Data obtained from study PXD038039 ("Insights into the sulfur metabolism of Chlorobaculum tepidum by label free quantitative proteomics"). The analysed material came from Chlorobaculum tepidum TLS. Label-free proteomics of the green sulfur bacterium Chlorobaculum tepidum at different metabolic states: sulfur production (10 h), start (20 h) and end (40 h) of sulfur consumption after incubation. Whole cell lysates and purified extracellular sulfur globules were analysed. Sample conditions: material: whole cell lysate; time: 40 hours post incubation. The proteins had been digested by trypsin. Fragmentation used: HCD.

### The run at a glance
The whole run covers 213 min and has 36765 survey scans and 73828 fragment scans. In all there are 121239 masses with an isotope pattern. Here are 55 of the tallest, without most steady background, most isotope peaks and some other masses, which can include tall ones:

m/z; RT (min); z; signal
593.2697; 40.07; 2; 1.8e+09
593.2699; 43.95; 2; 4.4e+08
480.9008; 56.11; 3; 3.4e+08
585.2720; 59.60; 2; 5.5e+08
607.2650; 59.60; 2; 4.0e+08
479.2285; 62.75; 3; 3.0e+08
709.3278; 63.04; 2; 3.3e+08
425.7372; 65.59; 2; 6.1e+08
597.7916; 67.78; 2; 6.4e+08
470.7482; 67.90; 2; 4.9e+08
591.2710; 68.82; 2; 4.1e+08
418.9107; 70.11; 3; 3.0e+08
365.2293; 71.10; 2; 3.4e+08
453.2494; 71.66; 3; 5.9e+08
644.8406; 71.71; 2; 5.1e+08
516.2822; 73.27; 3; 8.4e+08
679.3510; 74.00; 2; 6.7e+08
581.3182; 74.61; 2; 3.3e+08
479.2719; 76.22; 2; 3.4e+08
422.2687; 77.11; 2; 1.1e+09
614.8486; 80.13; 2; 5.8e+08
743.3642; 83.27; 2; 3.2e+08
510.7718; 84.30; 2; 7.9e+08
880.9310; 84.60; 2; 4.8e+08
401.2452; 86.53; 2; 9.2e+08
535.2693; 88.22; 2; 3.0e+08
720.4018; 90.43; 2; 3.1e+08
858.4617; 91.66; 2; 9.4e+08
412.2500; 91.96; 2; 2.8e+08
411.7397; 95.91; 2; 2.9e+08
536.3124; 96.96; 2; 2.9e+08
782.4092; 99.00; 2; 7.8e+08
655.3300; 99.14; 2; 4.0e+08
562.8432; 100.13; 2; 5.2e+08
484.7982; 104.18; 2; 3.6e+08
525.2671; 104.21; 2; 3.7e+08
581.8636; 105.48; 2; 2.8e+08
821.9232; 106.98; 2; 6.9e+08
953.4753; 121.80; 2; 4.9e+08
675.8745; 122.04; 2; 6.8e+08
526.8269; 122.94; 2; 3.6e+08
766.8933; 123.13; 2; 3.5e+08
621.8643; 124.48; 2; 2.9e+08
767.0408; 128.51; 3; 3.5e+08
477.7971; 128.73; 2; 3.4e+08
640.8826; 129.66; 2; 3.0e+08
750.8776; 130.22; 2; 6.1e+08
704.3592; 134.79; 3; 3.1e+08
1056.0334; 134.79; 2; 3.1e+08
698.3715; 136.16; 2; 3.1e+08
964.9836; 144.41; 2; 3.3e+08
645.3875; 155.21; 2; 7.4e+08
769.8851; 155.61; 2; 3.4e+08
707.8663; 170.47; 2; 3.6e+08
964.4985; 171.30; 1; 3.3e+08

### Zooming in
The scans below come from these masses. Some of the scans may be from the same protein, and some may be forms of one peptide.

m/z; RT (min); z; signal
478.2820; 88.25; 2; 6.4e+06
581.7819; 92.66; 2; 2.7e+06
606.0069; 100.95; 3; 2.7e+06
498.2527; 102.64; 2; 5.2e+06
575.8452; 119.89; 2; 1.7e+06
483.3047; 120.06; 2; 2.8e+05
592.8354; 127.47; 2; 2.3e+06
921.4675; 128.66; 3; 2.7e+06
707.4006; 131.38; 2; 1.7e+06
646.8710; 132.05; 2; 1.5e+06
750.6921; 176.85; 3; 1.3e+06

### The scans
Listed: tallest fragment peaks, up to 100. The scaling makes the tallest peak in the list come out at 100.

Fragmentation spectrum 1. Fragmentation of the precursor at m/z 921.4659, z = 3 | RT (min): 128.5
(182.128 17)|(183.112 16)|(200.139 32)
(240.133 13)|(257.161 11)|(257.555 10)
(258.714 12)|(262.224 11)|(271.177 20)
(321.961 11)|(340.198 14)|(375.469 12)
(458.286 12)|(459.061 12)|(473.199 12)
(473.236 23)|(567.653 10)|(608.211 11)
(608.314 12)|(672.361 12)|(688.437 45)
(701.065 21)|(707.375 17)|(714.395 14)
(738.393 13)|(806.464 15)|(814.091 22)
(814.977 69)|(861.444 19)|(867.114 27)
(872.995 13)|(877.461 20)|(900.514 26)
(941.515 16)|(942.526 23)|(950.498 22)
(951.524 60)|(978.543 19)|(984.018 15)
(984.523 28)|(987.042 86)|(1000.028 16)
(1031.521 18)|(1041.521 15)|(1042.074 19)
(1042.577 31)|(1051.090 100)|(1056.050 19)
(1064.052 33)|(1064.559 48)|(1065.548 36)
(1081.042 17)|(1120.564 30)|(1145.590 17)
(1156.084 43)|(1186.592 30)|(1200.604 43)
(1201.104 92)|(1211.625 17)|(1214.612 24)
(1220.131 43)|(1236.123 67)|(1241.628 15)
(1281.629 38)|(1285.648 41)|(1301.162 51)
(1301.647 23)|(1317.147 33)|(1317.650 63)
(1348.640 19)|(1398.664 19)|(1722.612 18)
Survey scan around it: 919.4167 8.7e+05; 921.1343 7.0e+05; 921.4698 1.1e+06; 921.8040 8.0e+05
Interpreted peaks: none
Peptide candidates: unidentified

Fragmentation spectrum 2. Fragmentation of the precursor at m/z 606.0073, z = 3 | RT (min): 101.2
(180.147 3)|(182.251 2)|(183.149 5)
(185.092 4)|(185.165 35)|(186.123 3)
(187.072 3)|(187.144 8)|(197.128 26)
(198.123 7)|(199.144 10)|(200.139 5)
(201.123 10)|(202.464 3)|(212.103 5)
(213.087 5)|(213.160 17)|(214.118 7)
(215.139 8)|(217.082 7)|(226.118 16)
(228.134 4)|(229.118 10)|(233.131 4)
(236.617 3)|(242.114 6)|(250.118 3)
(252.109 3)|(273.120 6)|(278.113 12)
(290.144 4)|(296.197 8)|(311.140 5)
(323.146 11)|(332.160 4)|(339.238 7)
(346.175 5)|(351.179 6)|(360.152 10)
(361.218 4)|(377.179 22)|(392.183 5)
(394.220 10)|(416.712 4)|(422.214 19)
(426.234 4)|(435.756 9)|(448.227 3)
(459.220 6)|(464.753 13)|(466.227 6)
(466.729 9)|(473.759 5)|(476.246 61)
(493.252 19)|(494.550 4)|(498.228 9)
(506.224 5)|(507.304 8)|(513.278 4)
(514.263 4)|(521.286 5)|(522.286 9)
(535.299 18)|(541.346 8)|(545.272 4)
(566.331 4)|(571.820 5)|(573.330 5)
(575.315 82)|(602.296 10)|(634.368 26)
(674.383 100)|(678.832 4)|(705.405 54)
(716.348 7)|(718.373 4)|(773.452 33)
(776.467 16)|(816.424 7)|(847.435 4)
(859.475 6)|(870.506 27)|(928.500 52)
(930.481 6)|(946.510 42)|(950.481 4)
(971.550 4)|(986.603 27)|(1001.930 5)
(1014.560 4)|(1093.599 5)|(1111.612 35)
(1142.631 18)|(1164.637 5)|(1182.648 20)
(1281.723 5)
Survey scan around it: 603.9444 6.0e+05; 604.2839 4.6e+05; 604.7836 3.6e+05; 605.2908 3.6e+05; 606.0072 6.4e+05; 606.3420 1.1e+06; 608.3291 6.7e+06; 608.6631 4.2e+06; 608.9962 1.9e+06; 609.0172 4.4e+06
Interpreted peaks:
| m/z | ion |
|---|---|
| 185.09 | internal SP |
| 185.17 | a2 |
| 197.13 | internal PV |
| 199.14 | internal VV |
| 213.16 | b2 |
| 226.12 | internal APG |
| 242.11 | internal PGS |
| 252.11 | internal GGH |
| 273.12 | y2-NH3 |
| 290.14 | y2 |
| 296.20 | internal PVV |
| 323.15 | internal AGGH |
| 351.18 | internal GGHV |
| 360.15 | y3-NH3 |
| 377.18 | y3 |
| 435.76 | y8²⁺ |
| 459.22 | y4-NH3 |
| 464.75 | b11-H2O²⁺ |
| 473.76 | b11²⁺ |
| 476.25 | y4 |
| 507.30 | a6 |
| 513.28 | b12-H2O²⁺ |
| 522.29 | b12²⁺ |
| 535.30 | b6 |
| 571.82 | b13²⁺ |
| 575.32 | y5 |
| 634.37 | b7 |
| 674.38 | y6 |
| 705.41 | b8 |
| 773.45 | y7 |
| 859.48 | b10 |
| 870.51 | y8 |
| 928.50 | b11-H2O |
| 946.51 | b11 |
| 1014.56 | y10 |
| 1093.60 | y11-H2O |
| 1111.61 | y11 |
| 1142.63 | b13 |
| 1164.64 | y12-H2O |
| 1182.65 | y12 |
| 1281.72 | y13 |
Peptide candidates:
#1 VLAGGHVAPGSPVVVVSDR, 99%

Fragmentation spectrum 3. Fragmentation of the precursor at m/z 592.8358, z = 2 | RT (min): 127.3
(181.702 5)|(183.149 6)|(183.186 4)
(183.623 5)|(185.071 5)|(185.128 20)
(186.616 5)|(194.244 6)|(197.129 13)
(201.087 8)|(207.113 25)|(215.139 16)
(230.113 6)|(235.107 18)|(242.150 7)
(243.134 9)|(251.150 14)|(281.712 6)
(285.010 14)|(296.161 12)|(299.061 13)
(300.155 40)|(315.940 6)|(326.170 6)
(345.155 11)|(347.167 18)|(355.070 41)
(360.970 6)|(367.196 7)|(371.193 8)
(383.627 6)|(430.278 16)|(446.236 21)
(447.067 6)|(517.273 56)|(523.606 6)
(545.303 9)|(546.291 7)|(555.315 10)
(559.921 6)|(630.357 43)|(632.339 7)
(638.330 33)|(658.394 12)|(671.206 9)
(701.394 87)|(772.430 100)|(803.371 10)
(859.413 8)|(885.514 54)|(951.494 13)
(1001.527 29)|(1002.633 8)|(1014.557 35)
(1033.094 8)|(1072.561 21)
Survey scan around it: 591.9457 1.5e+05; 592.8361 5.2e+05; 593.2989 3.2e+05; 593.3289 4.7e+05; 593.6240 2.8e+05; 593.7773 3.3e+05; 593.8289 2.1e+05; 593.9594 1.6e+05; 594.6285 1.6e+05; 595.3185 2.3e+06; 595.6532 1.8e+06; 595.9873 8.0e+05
Interpreted peaks:
| m/z | ion |
|---|---|
| 215.14 | internal IE-CO |
| 243.13 | internal IE |
| 300.16 | b3 |
| 347.17 | y3 |
| 446.24 | y4 |
| 517.27 | y5 |
| 555.32 | b6 |
| 630.36 | y6 |
| 701.39 | y7 |
| 772.43 | y8 |
| 885.51 | y9 |
| 1014.56 | y10 |
Peptide candidates:
#1 GIELAALAVGDR, 99%
Looks chimeric with: IADDLLDAAIR/2 at m/z 593.33, with b2 185.13, y4 430.28, y5 545.30, y9 1001.53, y10 1072.56

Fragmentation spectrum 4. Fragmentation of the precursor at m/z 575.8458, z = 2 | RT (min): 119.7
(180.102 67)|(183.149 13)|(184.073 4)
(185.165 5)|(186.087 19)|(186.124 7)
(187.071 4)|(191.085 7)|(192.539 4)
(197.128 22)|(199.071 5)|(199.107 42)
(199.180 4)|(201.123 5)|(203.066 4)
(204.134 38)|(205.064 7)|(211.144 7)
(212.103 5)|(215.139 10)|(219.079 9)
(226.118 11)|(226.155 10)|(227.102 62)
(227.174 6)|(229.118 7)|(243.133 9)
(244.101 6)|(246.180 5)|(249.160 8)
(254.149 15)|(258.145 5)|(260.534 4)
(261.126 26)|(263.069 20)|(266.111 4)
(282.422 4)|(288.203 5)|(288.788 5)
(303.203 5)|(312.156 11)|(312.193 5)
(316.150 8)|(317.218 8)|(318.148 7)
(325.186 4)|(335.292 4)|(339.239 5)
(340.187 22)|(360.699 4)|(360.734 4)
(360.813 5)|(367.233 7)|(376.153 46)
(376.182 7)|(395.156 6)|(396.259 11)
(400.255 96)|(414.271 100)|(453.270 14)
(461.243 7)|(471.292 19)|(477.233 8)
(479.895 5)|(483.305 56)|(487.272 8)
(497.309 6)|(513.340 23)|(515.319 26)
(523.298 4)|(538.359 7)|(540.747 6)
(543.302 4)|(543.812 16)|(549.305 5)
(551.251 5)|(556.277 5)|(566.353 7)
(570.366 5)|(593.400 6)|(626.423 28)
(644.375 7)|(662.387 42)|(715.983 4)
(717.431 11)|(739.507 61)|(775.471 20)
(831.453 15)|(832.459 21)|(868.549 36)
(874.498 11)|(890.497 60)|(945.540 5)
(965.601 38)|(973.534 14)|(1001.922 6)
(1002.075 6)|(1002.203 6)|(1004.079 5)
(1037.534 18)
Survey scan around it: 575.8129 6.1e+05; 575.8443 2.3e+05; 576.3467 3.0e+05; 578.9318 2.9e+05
Interpreted peaks:
| m/z | ion |
|---|---|
| 186.09 | b2 |
| 246.18 | y2 |
| 254.15 | internal PGV |
| 266.11 | b3-NH3 |
| 303.20 | y3 |
| 340.19 | internal PEL |
| 367.23 | internal LPGV |
| 395.16 | b4-NH3 |
| 400.26 | y4 |
| 453.27 | internal PELL |
| 483.31 | y9²⁺ |
| 513.34 | y5 |
| 566.35 | internal PELLL |
| 626.42 | y6 |
| 739.51 | y7 |
| 831.45 | b8-NH3 |
| 868.55 | y8 |
| 965.60 | y9 |
Peptide candidates:
#1 ANPELLLPGVK, 99%
Looks chimeric with: IM[Oxidation]DIFTPIGK/2 at m/z 575.81, with y2 204.13, b2 261.13, y3 317.22, b3 376.15, y4 414.27, y5 515.32, y6 662.39, y7 775.47, y8 890.50, y9 1037.53

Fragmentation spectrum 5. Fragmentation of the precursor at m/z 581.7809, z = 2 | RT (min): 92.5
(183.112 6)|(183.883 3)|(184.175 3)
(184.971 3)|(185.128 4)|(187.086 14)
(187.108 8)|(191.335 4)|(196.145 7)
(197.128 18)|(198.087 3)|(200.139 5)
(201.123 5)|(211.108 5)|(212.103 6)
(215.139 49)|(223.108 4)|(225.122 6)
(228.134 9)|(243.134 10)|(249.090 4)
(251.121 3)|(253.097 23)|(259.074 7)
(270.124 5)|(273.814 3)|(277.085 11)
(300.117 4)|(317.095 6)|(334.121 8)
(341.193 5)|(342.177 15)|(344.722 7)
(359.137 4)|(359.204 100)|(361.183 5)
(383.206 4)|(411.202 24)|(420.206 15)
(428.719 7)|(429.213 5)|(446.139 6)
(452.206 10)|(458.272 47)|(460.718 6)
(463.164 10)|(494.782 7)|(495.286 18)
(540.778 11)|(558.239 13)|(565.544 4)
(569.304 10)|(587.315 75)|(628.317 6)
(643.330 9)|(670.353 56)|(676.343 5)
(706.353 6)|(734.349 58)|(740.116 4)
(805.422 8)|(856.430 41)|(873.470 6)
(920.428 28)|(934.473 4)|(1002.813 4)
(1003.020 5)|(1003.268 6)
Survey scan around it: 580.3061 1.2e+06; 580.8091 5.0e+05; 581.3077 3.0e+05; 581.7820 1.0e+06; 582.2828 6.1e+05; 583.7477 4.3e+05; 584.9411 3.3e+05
Interpreted peaks:
| m/z | ion |
|---|---|
| 197.13 | internal VP |
| 215.14 | a2 |
| 225.12 | b2-H2O |
| 243.13 | b2 |
| 249.09 | internal M[Oxidation]E-CO |
| 259.07 | internal M[Oxidation]E-H2O |
| 277.09 | internal M[Oxidation]E |
| 334.12 | internal WM[Oxidation] |
| 341.19 | y3-H2O |
| 342.18 | y3-NH3 |
| 359.20 | y3 |
| 411.20 | b3-H2O |
| 428.72 | y7-CH4SO²⁺ |
| 429.21 | b3 |
| 452.21 | y7-NH3²⁺ |
| 458.27 | y4 |
| 460.72 | y7²⁺ |
| 463.16 | internal WM[Oxidation]E |
| 558.24 | b4-H2O |
| 569.30 | y5-H2O |
| 587.32 | y5 |
| 670.35 | y6-CH4SO |
| 734.35 | y6 |
| 856.43 | y7-CH4SO |
| 920.43 | y7 |
Peptide candidates:
#1 ELWM[Oxidation]EVPSR, 99%

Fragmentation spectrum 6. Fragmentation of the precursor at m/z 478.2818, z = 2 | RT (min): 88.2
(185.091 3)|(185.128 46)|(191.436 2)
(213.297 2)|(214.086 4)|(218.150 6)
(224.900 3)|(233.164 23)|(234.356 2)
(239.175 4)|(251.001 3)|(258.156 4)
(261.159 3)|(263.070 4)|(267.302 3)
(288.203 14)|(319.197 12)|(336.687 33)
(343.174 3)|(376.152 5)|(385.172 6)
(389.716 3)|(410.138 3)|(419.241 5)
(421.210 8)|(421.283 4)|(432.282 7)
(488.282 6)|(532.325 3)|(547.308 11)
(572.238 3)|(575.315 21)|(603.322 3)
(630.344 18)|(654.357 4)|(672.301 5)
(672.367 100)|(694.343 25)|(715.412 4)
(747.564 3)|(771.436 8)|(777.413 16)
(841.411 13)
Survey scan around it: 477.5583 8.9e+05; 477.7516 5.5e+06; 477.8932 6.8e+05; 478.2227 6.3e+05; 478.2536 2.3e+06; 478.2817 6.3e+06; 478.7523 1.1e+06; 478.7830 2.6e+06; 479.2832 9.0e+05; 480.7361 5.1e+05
Interpreted peaks:
| m/z | ion |
|---|---|
| 185.09 | internal PS |
| 185.13 | b2 |
| 288.20 | y2 |
| 336.69 | y6²⁺ |
| 385.17 | internal PSAE |
| 488.28 | y4 |
| 575.32 | y5 |
| 654.36 | y6-H2O |
| 672.37 | y6 |
| 771.44 | y7 |
Peptide candidates:
#1 LAVPSAELR, 99%
Looks chimeric with: LFM[Oxidation]DITAK/2 at m/z 477.75, with y2 218.15, b2 261.16, y3 319.20, y4 432.28, y5 547.31, y6 694.34, y7 841.41

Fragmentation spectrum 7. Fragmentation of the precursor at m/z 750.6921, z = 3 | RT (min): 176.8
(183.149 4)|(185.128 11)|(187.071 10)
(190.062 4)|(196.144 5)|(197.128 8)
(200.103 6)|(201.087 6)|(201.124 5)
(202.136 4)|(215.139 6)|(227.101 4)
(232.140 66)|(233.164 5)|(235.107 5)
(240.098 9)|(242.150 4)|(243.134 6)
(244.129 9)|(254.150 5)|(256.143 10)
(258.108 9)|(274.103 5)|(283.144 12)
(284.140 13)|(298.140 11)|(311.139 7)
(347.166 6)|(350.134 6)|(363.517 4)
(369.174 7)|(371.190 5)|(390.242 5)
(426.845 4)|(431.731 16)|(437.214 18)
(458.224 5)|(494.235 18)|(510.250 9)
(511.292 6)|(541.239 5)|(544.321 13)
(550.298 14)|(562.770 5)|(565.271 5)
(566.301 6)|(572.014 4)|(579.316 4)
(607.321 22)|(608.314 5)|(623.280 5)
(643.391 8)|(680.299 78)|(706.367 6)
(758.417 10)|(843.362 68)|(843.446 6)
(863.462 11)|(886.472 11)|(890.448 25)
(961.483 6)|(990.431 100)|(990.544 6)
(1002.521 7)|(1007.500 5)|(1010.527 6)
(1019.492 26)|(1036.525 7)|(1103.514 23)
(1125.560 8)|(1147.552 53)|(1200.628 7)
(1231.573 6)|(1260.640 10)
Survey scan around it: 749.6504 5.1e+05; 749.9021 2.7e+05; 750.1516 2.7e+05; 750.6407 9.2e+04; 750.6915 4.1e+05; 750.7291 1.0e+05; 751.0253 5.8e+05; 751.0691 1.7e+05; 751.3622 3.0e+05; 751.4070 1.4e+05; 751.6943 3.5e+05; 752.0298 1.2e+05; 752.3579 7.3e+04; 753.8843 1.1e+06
Interpreted peaks:
| m/z | ion |
|---|---|
| 187.07 | b2 |
| 215.14 | internal EL-CO |
| 232.14 | y2 |
| 240.10 | internal EQ-H2O |
| 242.15 | internal QI |
| 243.13 | internal EL |
| 256.14 | internal PW-CO |
| 258.11 | internal EQ |
| 283.14 | internal FY-CO |
| 284.14 | internal PW |
| 311.14 | internal FY |
| 347.17 | y3 |
| 350.13 | internal YGE |
| 371.19 | internal EQI |
| 437.21 | b4 |
| 494.24 | y4 |
| 510.25 | b9²⁺ |
| 541.24 | internal PWEQ |
| 550.30 | b5 |
| 565.27 | b10-H2O²⁺ |
| 607.32 | b6 |
| 623.28 | y5 |
| 680.30 | y6 |
| 843.36 | y7 |
| 890.45 | b8 |
| 990.43 | y8 |
| 1019.49 | b9 |
| 1103.51 | y9 |
| 1147.55 | b10 |
| 1231.57 | y10 |
| 1260.64 | b11 |
Peptide candidates:
#1 GELHLGPWEQIFYGEFDGR, 99%
Looks chimeric with: LSADALPWPVSNLQDVAGLAGR/3 at m/z 750.73, with b2 201.12, b5 458.22, y6 544.32, y7 643.39, y8 758.42, y9 886.47, y12 1200.63

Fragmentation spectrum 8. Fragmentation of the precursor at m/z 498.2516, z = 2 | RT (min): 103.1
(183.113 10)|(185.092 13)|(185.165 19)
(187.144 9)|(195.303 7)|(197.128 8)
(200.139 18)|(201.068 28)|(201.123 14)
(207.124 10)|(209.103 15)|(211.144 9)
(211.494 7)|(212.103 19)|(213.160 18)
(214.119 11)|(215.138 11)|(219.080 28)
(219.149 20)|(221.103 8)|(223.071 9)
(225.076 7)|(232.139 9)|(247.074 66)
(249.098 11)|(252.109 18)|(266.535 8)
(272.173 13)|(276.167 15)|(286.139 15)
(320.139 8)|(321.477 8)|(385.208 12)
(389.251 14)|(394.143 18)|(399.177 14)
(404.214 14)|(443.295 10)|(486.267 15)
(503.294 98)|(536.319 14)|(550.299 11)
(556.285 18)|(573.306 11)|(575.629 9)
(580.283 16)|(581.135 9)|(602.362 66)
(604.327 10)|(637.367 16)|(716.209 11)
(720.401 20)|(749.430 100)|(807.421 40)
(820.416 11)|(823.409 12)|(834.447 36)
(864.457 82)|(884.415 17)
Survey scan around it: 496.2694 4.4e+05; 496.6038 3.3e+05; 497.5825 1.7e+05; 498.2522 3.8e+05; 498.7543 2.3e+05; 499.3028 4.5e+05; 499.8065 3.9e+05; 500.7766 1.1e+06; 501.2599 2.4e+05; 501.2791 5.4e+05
Interpreted peaks:
| m/z | ion |
|---|---|
| 187.14 | internal IT-CO |
| 197.13 | internal IT-H2O |
| 214.12 | internal VN |
| 215.14 | internal IT |
| 219.08 | a2 |
| 247.07 | b2 |
| 276.17 | y2 |
| 389.25 | y3 |
| 394.14 | b3 |
| 486.27 | y4-NH3 |
| 503.29 | y4 |
| 602.36 | y5 |
| 749.43 | y6 |
| 864.46 | y7 |
Peptide candidates:
#1 MDFVNITR, 99%

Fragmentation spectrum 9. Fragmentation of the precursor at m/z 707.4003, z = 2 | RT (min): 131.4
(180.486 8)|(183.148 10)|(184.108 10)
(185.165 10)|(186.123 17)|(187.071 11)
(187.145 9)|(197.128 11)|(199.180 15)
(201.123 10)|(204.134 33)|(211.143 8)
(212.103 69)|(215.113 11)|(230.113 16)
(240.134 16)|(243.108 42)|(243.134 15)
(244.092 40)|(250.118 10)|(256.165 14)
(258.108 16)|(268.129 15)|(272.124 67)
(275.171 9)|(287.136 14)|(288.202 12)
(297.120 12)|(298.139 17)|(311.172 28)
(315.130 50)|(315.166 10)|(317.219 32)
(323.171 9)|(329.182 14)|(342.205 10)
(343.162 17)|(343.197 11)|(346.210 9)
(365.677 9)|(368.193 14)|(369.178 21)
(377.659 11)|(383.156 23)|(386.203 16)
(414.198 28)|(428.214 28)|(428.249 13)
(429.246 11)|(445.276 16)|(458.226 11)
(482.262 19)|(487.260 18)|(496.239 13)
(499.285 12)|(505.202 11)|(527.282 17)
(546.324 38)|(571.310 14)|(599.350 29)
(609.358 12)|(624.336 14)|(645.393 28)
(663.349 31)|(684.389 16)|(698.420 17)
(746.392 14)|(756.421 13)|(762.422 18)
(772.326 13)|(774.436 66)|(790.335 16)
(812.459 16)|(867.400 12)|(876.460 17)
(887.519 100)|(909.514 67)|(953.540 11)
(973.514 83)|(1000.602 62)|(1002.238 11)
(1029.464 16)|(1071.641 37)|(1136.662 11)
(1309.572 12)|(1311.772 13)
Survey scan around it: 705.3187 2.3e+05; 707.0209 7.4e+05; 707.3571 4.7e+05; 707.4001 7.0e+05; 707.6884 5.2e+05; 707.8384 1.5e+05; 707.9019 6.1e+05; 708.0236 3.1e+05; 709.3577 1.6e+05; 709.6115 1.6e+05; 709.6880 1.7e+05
Interpreted peaks:
| m/z | ion |
|---|---|
| 186.12 | y2-H2O |
| 204.13 | y2 |
| 244.09 | internal GDA |
| 256.17 | internal AAL |
| 258.11 | internal DAA |
| 272.12 | b3 |
| 311.17 | internal VTQ-H2O |
| 315.13 | internal GDAA |
| 315.17 | a4 |
| 317.22 | y3 |
| 329.18 | internal VTQ |
| 342.21 | internal LEV |
| 343.16 | b4 |
| 343.20 | internal TQI |
| 386.20 | a5 |
| 414.20 | b5 |
| 428.25 | y4-NH3 |
| 445.28 | y4 |
| 458.23 | internal EVTQ |
| 499.29 | a6 |
| 527.28 | b6 |
| 546.32 | y5 |
| 645.39 | y6 |
| 756.42 | y7-H2O |
| 774.44 | y7 |
| 887.52 | y8 |
| 1000.60 | y9 |
| 1071.64 | y10 |
Peptide candidates:
#1 VGDAALLEVTQIGK, 99%
Looks chimeric with: NGAFDPSTIGSVPNVGLM[Oxidation]AQK/3 at m/z 707.02, with b3 243.11, y2 275.17, y3 346.21, b5 505.20, y6 663.35, y7 762.42, b8 790.34, y8 876.46, y9 973.51

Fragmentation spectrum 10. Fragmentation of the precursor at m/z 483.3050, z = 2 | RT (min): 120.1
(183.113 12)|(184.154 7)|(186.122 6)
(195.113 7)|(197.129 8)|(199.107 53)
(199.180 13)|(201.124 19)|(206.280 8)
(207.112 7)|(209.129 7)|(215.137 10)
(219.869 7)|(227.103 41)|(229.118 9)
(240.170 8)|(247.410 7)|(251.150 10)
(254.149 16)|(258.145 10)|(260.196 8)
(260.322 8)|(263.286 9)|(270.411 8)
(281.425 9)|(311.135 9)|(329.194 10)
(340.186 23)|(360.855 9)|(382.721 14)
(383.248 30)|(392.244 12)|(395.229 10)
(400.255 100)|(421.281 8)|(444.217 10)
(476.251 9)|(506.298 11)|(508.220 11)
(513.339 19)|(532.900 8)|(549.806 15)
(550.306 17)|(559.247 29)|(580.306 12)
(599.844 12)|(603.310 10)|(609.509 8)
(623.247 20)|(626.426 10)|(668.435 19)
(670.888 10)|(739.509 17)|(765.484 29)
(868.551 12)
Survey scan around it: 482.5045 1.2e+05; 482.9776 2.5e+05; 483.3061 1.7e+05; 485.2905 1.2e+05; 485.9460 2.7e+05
Compared with scan 4, the neutral mass is about 185.08 Da lighter. Shared peaks include that scan's y4, y5, y6, y7 and y8.
Interpreted peaks:
| m/z | ion |
|---|---|
| 199.11 | a2 |
| 227.10 | b2 |
| 254.15 | internal PGV |
| 340.19 | b3 |
| 400.26 | y4 |
| 513.34 | y5 |
| 626.43 | y6 |
| 739.51 | y7 |
| 868.55 | y8 |
Peptide candidates:
#1 PELLLPGVK, 99%

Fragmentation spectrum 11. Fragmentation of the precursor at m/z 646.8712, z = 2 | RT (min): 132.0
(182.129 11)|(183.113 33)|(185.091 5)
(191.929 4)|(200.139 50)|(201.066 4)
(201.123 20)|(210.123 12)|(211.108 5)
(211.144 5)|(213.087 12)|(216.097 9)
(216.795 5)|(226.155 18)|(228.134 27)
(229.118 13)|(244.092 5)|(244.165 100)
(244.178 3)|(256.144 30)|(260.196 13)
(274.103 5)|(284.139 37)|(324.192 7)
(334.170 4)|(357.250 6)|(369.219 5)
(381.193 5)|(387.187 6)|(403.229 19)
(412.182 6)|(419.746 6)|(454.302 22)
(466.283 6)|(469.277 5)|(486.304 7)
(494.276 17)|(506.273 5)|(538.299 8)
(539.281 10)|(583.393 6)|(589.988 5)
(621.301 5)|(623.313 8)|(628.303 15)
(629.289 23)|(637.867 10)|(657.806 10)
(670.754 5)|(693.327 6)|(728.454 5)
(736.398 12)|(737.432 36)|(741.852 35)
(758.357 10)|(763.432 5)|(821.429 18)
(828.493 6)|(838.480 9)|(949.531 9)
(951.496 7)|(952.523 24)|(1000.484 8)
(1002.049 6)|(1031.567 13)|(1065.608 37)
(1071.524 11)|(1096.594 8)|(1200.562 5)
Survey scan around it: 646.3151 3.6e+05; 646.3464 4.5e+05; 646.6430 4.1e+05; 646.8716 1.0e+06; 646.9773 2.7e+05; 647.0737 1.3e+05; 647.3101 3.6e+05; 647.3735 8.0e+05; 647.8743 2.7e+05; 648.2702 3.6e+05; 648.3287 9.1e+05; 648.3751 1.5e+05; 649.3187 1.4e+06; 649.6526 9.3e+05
Interpreted peaks:
| m/z | ion |
|---|---|
| 200.14 | a2 |
| 210.12 | b2-H2O |
| 211.11 | b2-NH3 |
| 211.14 | internal PI |
| 216.10 | internal NT |
| 226.16 | y2-H2O |
| 228.13 | b2 |
| 244.17 | y2 |
| 256.14 | internal PW-CO |
| 284.14 | internal PW |
| 324.19 | b3-NH3 |
| 357.25 | y3 |
| 369.22 | y6²⁺ |
| 381.19 | internal PWP |
| 419.75 | y7²⁺ |
| 454.30 | y4 |
| 494.28 | internal PWPI |
| 538.30 | b5-H2O |
| 539.28 | b5-NH3 |
| 637.87 | precursor-H2O²⁺ |
| 737.43 | y6 |
| 821.43 | b7-H2O |
| 838.48 | y7 |
| 952.52 | y8 |
| 1031.57 | b9-H2O |
| 1065.61 | y9 |
Peptide candidates:
#1 QVLNTPWPIPK, 99%

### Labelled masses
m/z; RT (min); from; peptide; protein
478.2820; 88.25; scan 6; LAVPSAELR; MOSC domain-containing protein (Q8KCS9)
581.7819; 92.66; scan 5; ELWM[Oxidation]EVPSR; Uncharacterized protein (Q8KCK5)
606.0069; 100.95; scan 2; VLAGGHVAPGSPVVVVSDR; MOSC domain-containing protein (Q8KCS9)
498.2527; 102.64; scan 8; MDFVNITR; Uncharacterized protein (Q8KCK5)
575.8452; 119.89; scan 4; ANPELLLPGVK; Iron-sulfur cluster-binding protein (Q8KFK4)
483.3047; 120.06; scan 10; PELLLPGVK; Iron-sulfur cluster-binding protein (Q8KFK4)
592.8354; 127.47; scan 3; GIELAALAVGDR; MOSC domain-containing protein (Q8KCS9)
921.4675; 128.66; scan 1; unknown; -
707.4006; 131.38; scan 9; VGDAALLEVTQIGK; MOSC domain-containing protein (Q8KCS9)
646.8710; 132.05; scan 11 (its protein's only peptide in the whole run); QVLNTPWPIPK; START domain-containing protein (Q8KD85) (rests on one peptide)
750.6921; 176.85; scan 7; GELHLGPWEQIFYGEFDGR; Uncharacterized protein (Q8KCK5)

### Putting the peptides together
- Scans 2, 3, 6 and 9: 4 peptides of MOSC domain-containing protein (CT1334, Q8KCS9). These scans cover residues 18-26, 75-86, 89-102 and 129-147 of its 152 residues.
- Scans 4 and 10: 2 peptides of Iron-sulfur cluster-binding protein (CT0322, Q8KFK4). These scans cover residues 62-72 of its 313 residues.
- Scans 5, 7 and 8: 3 peptides of Uncharacterized protein (CT1410, Q8KCK5). These scans cover residues 7-23 and 108-126 of its 138 residues.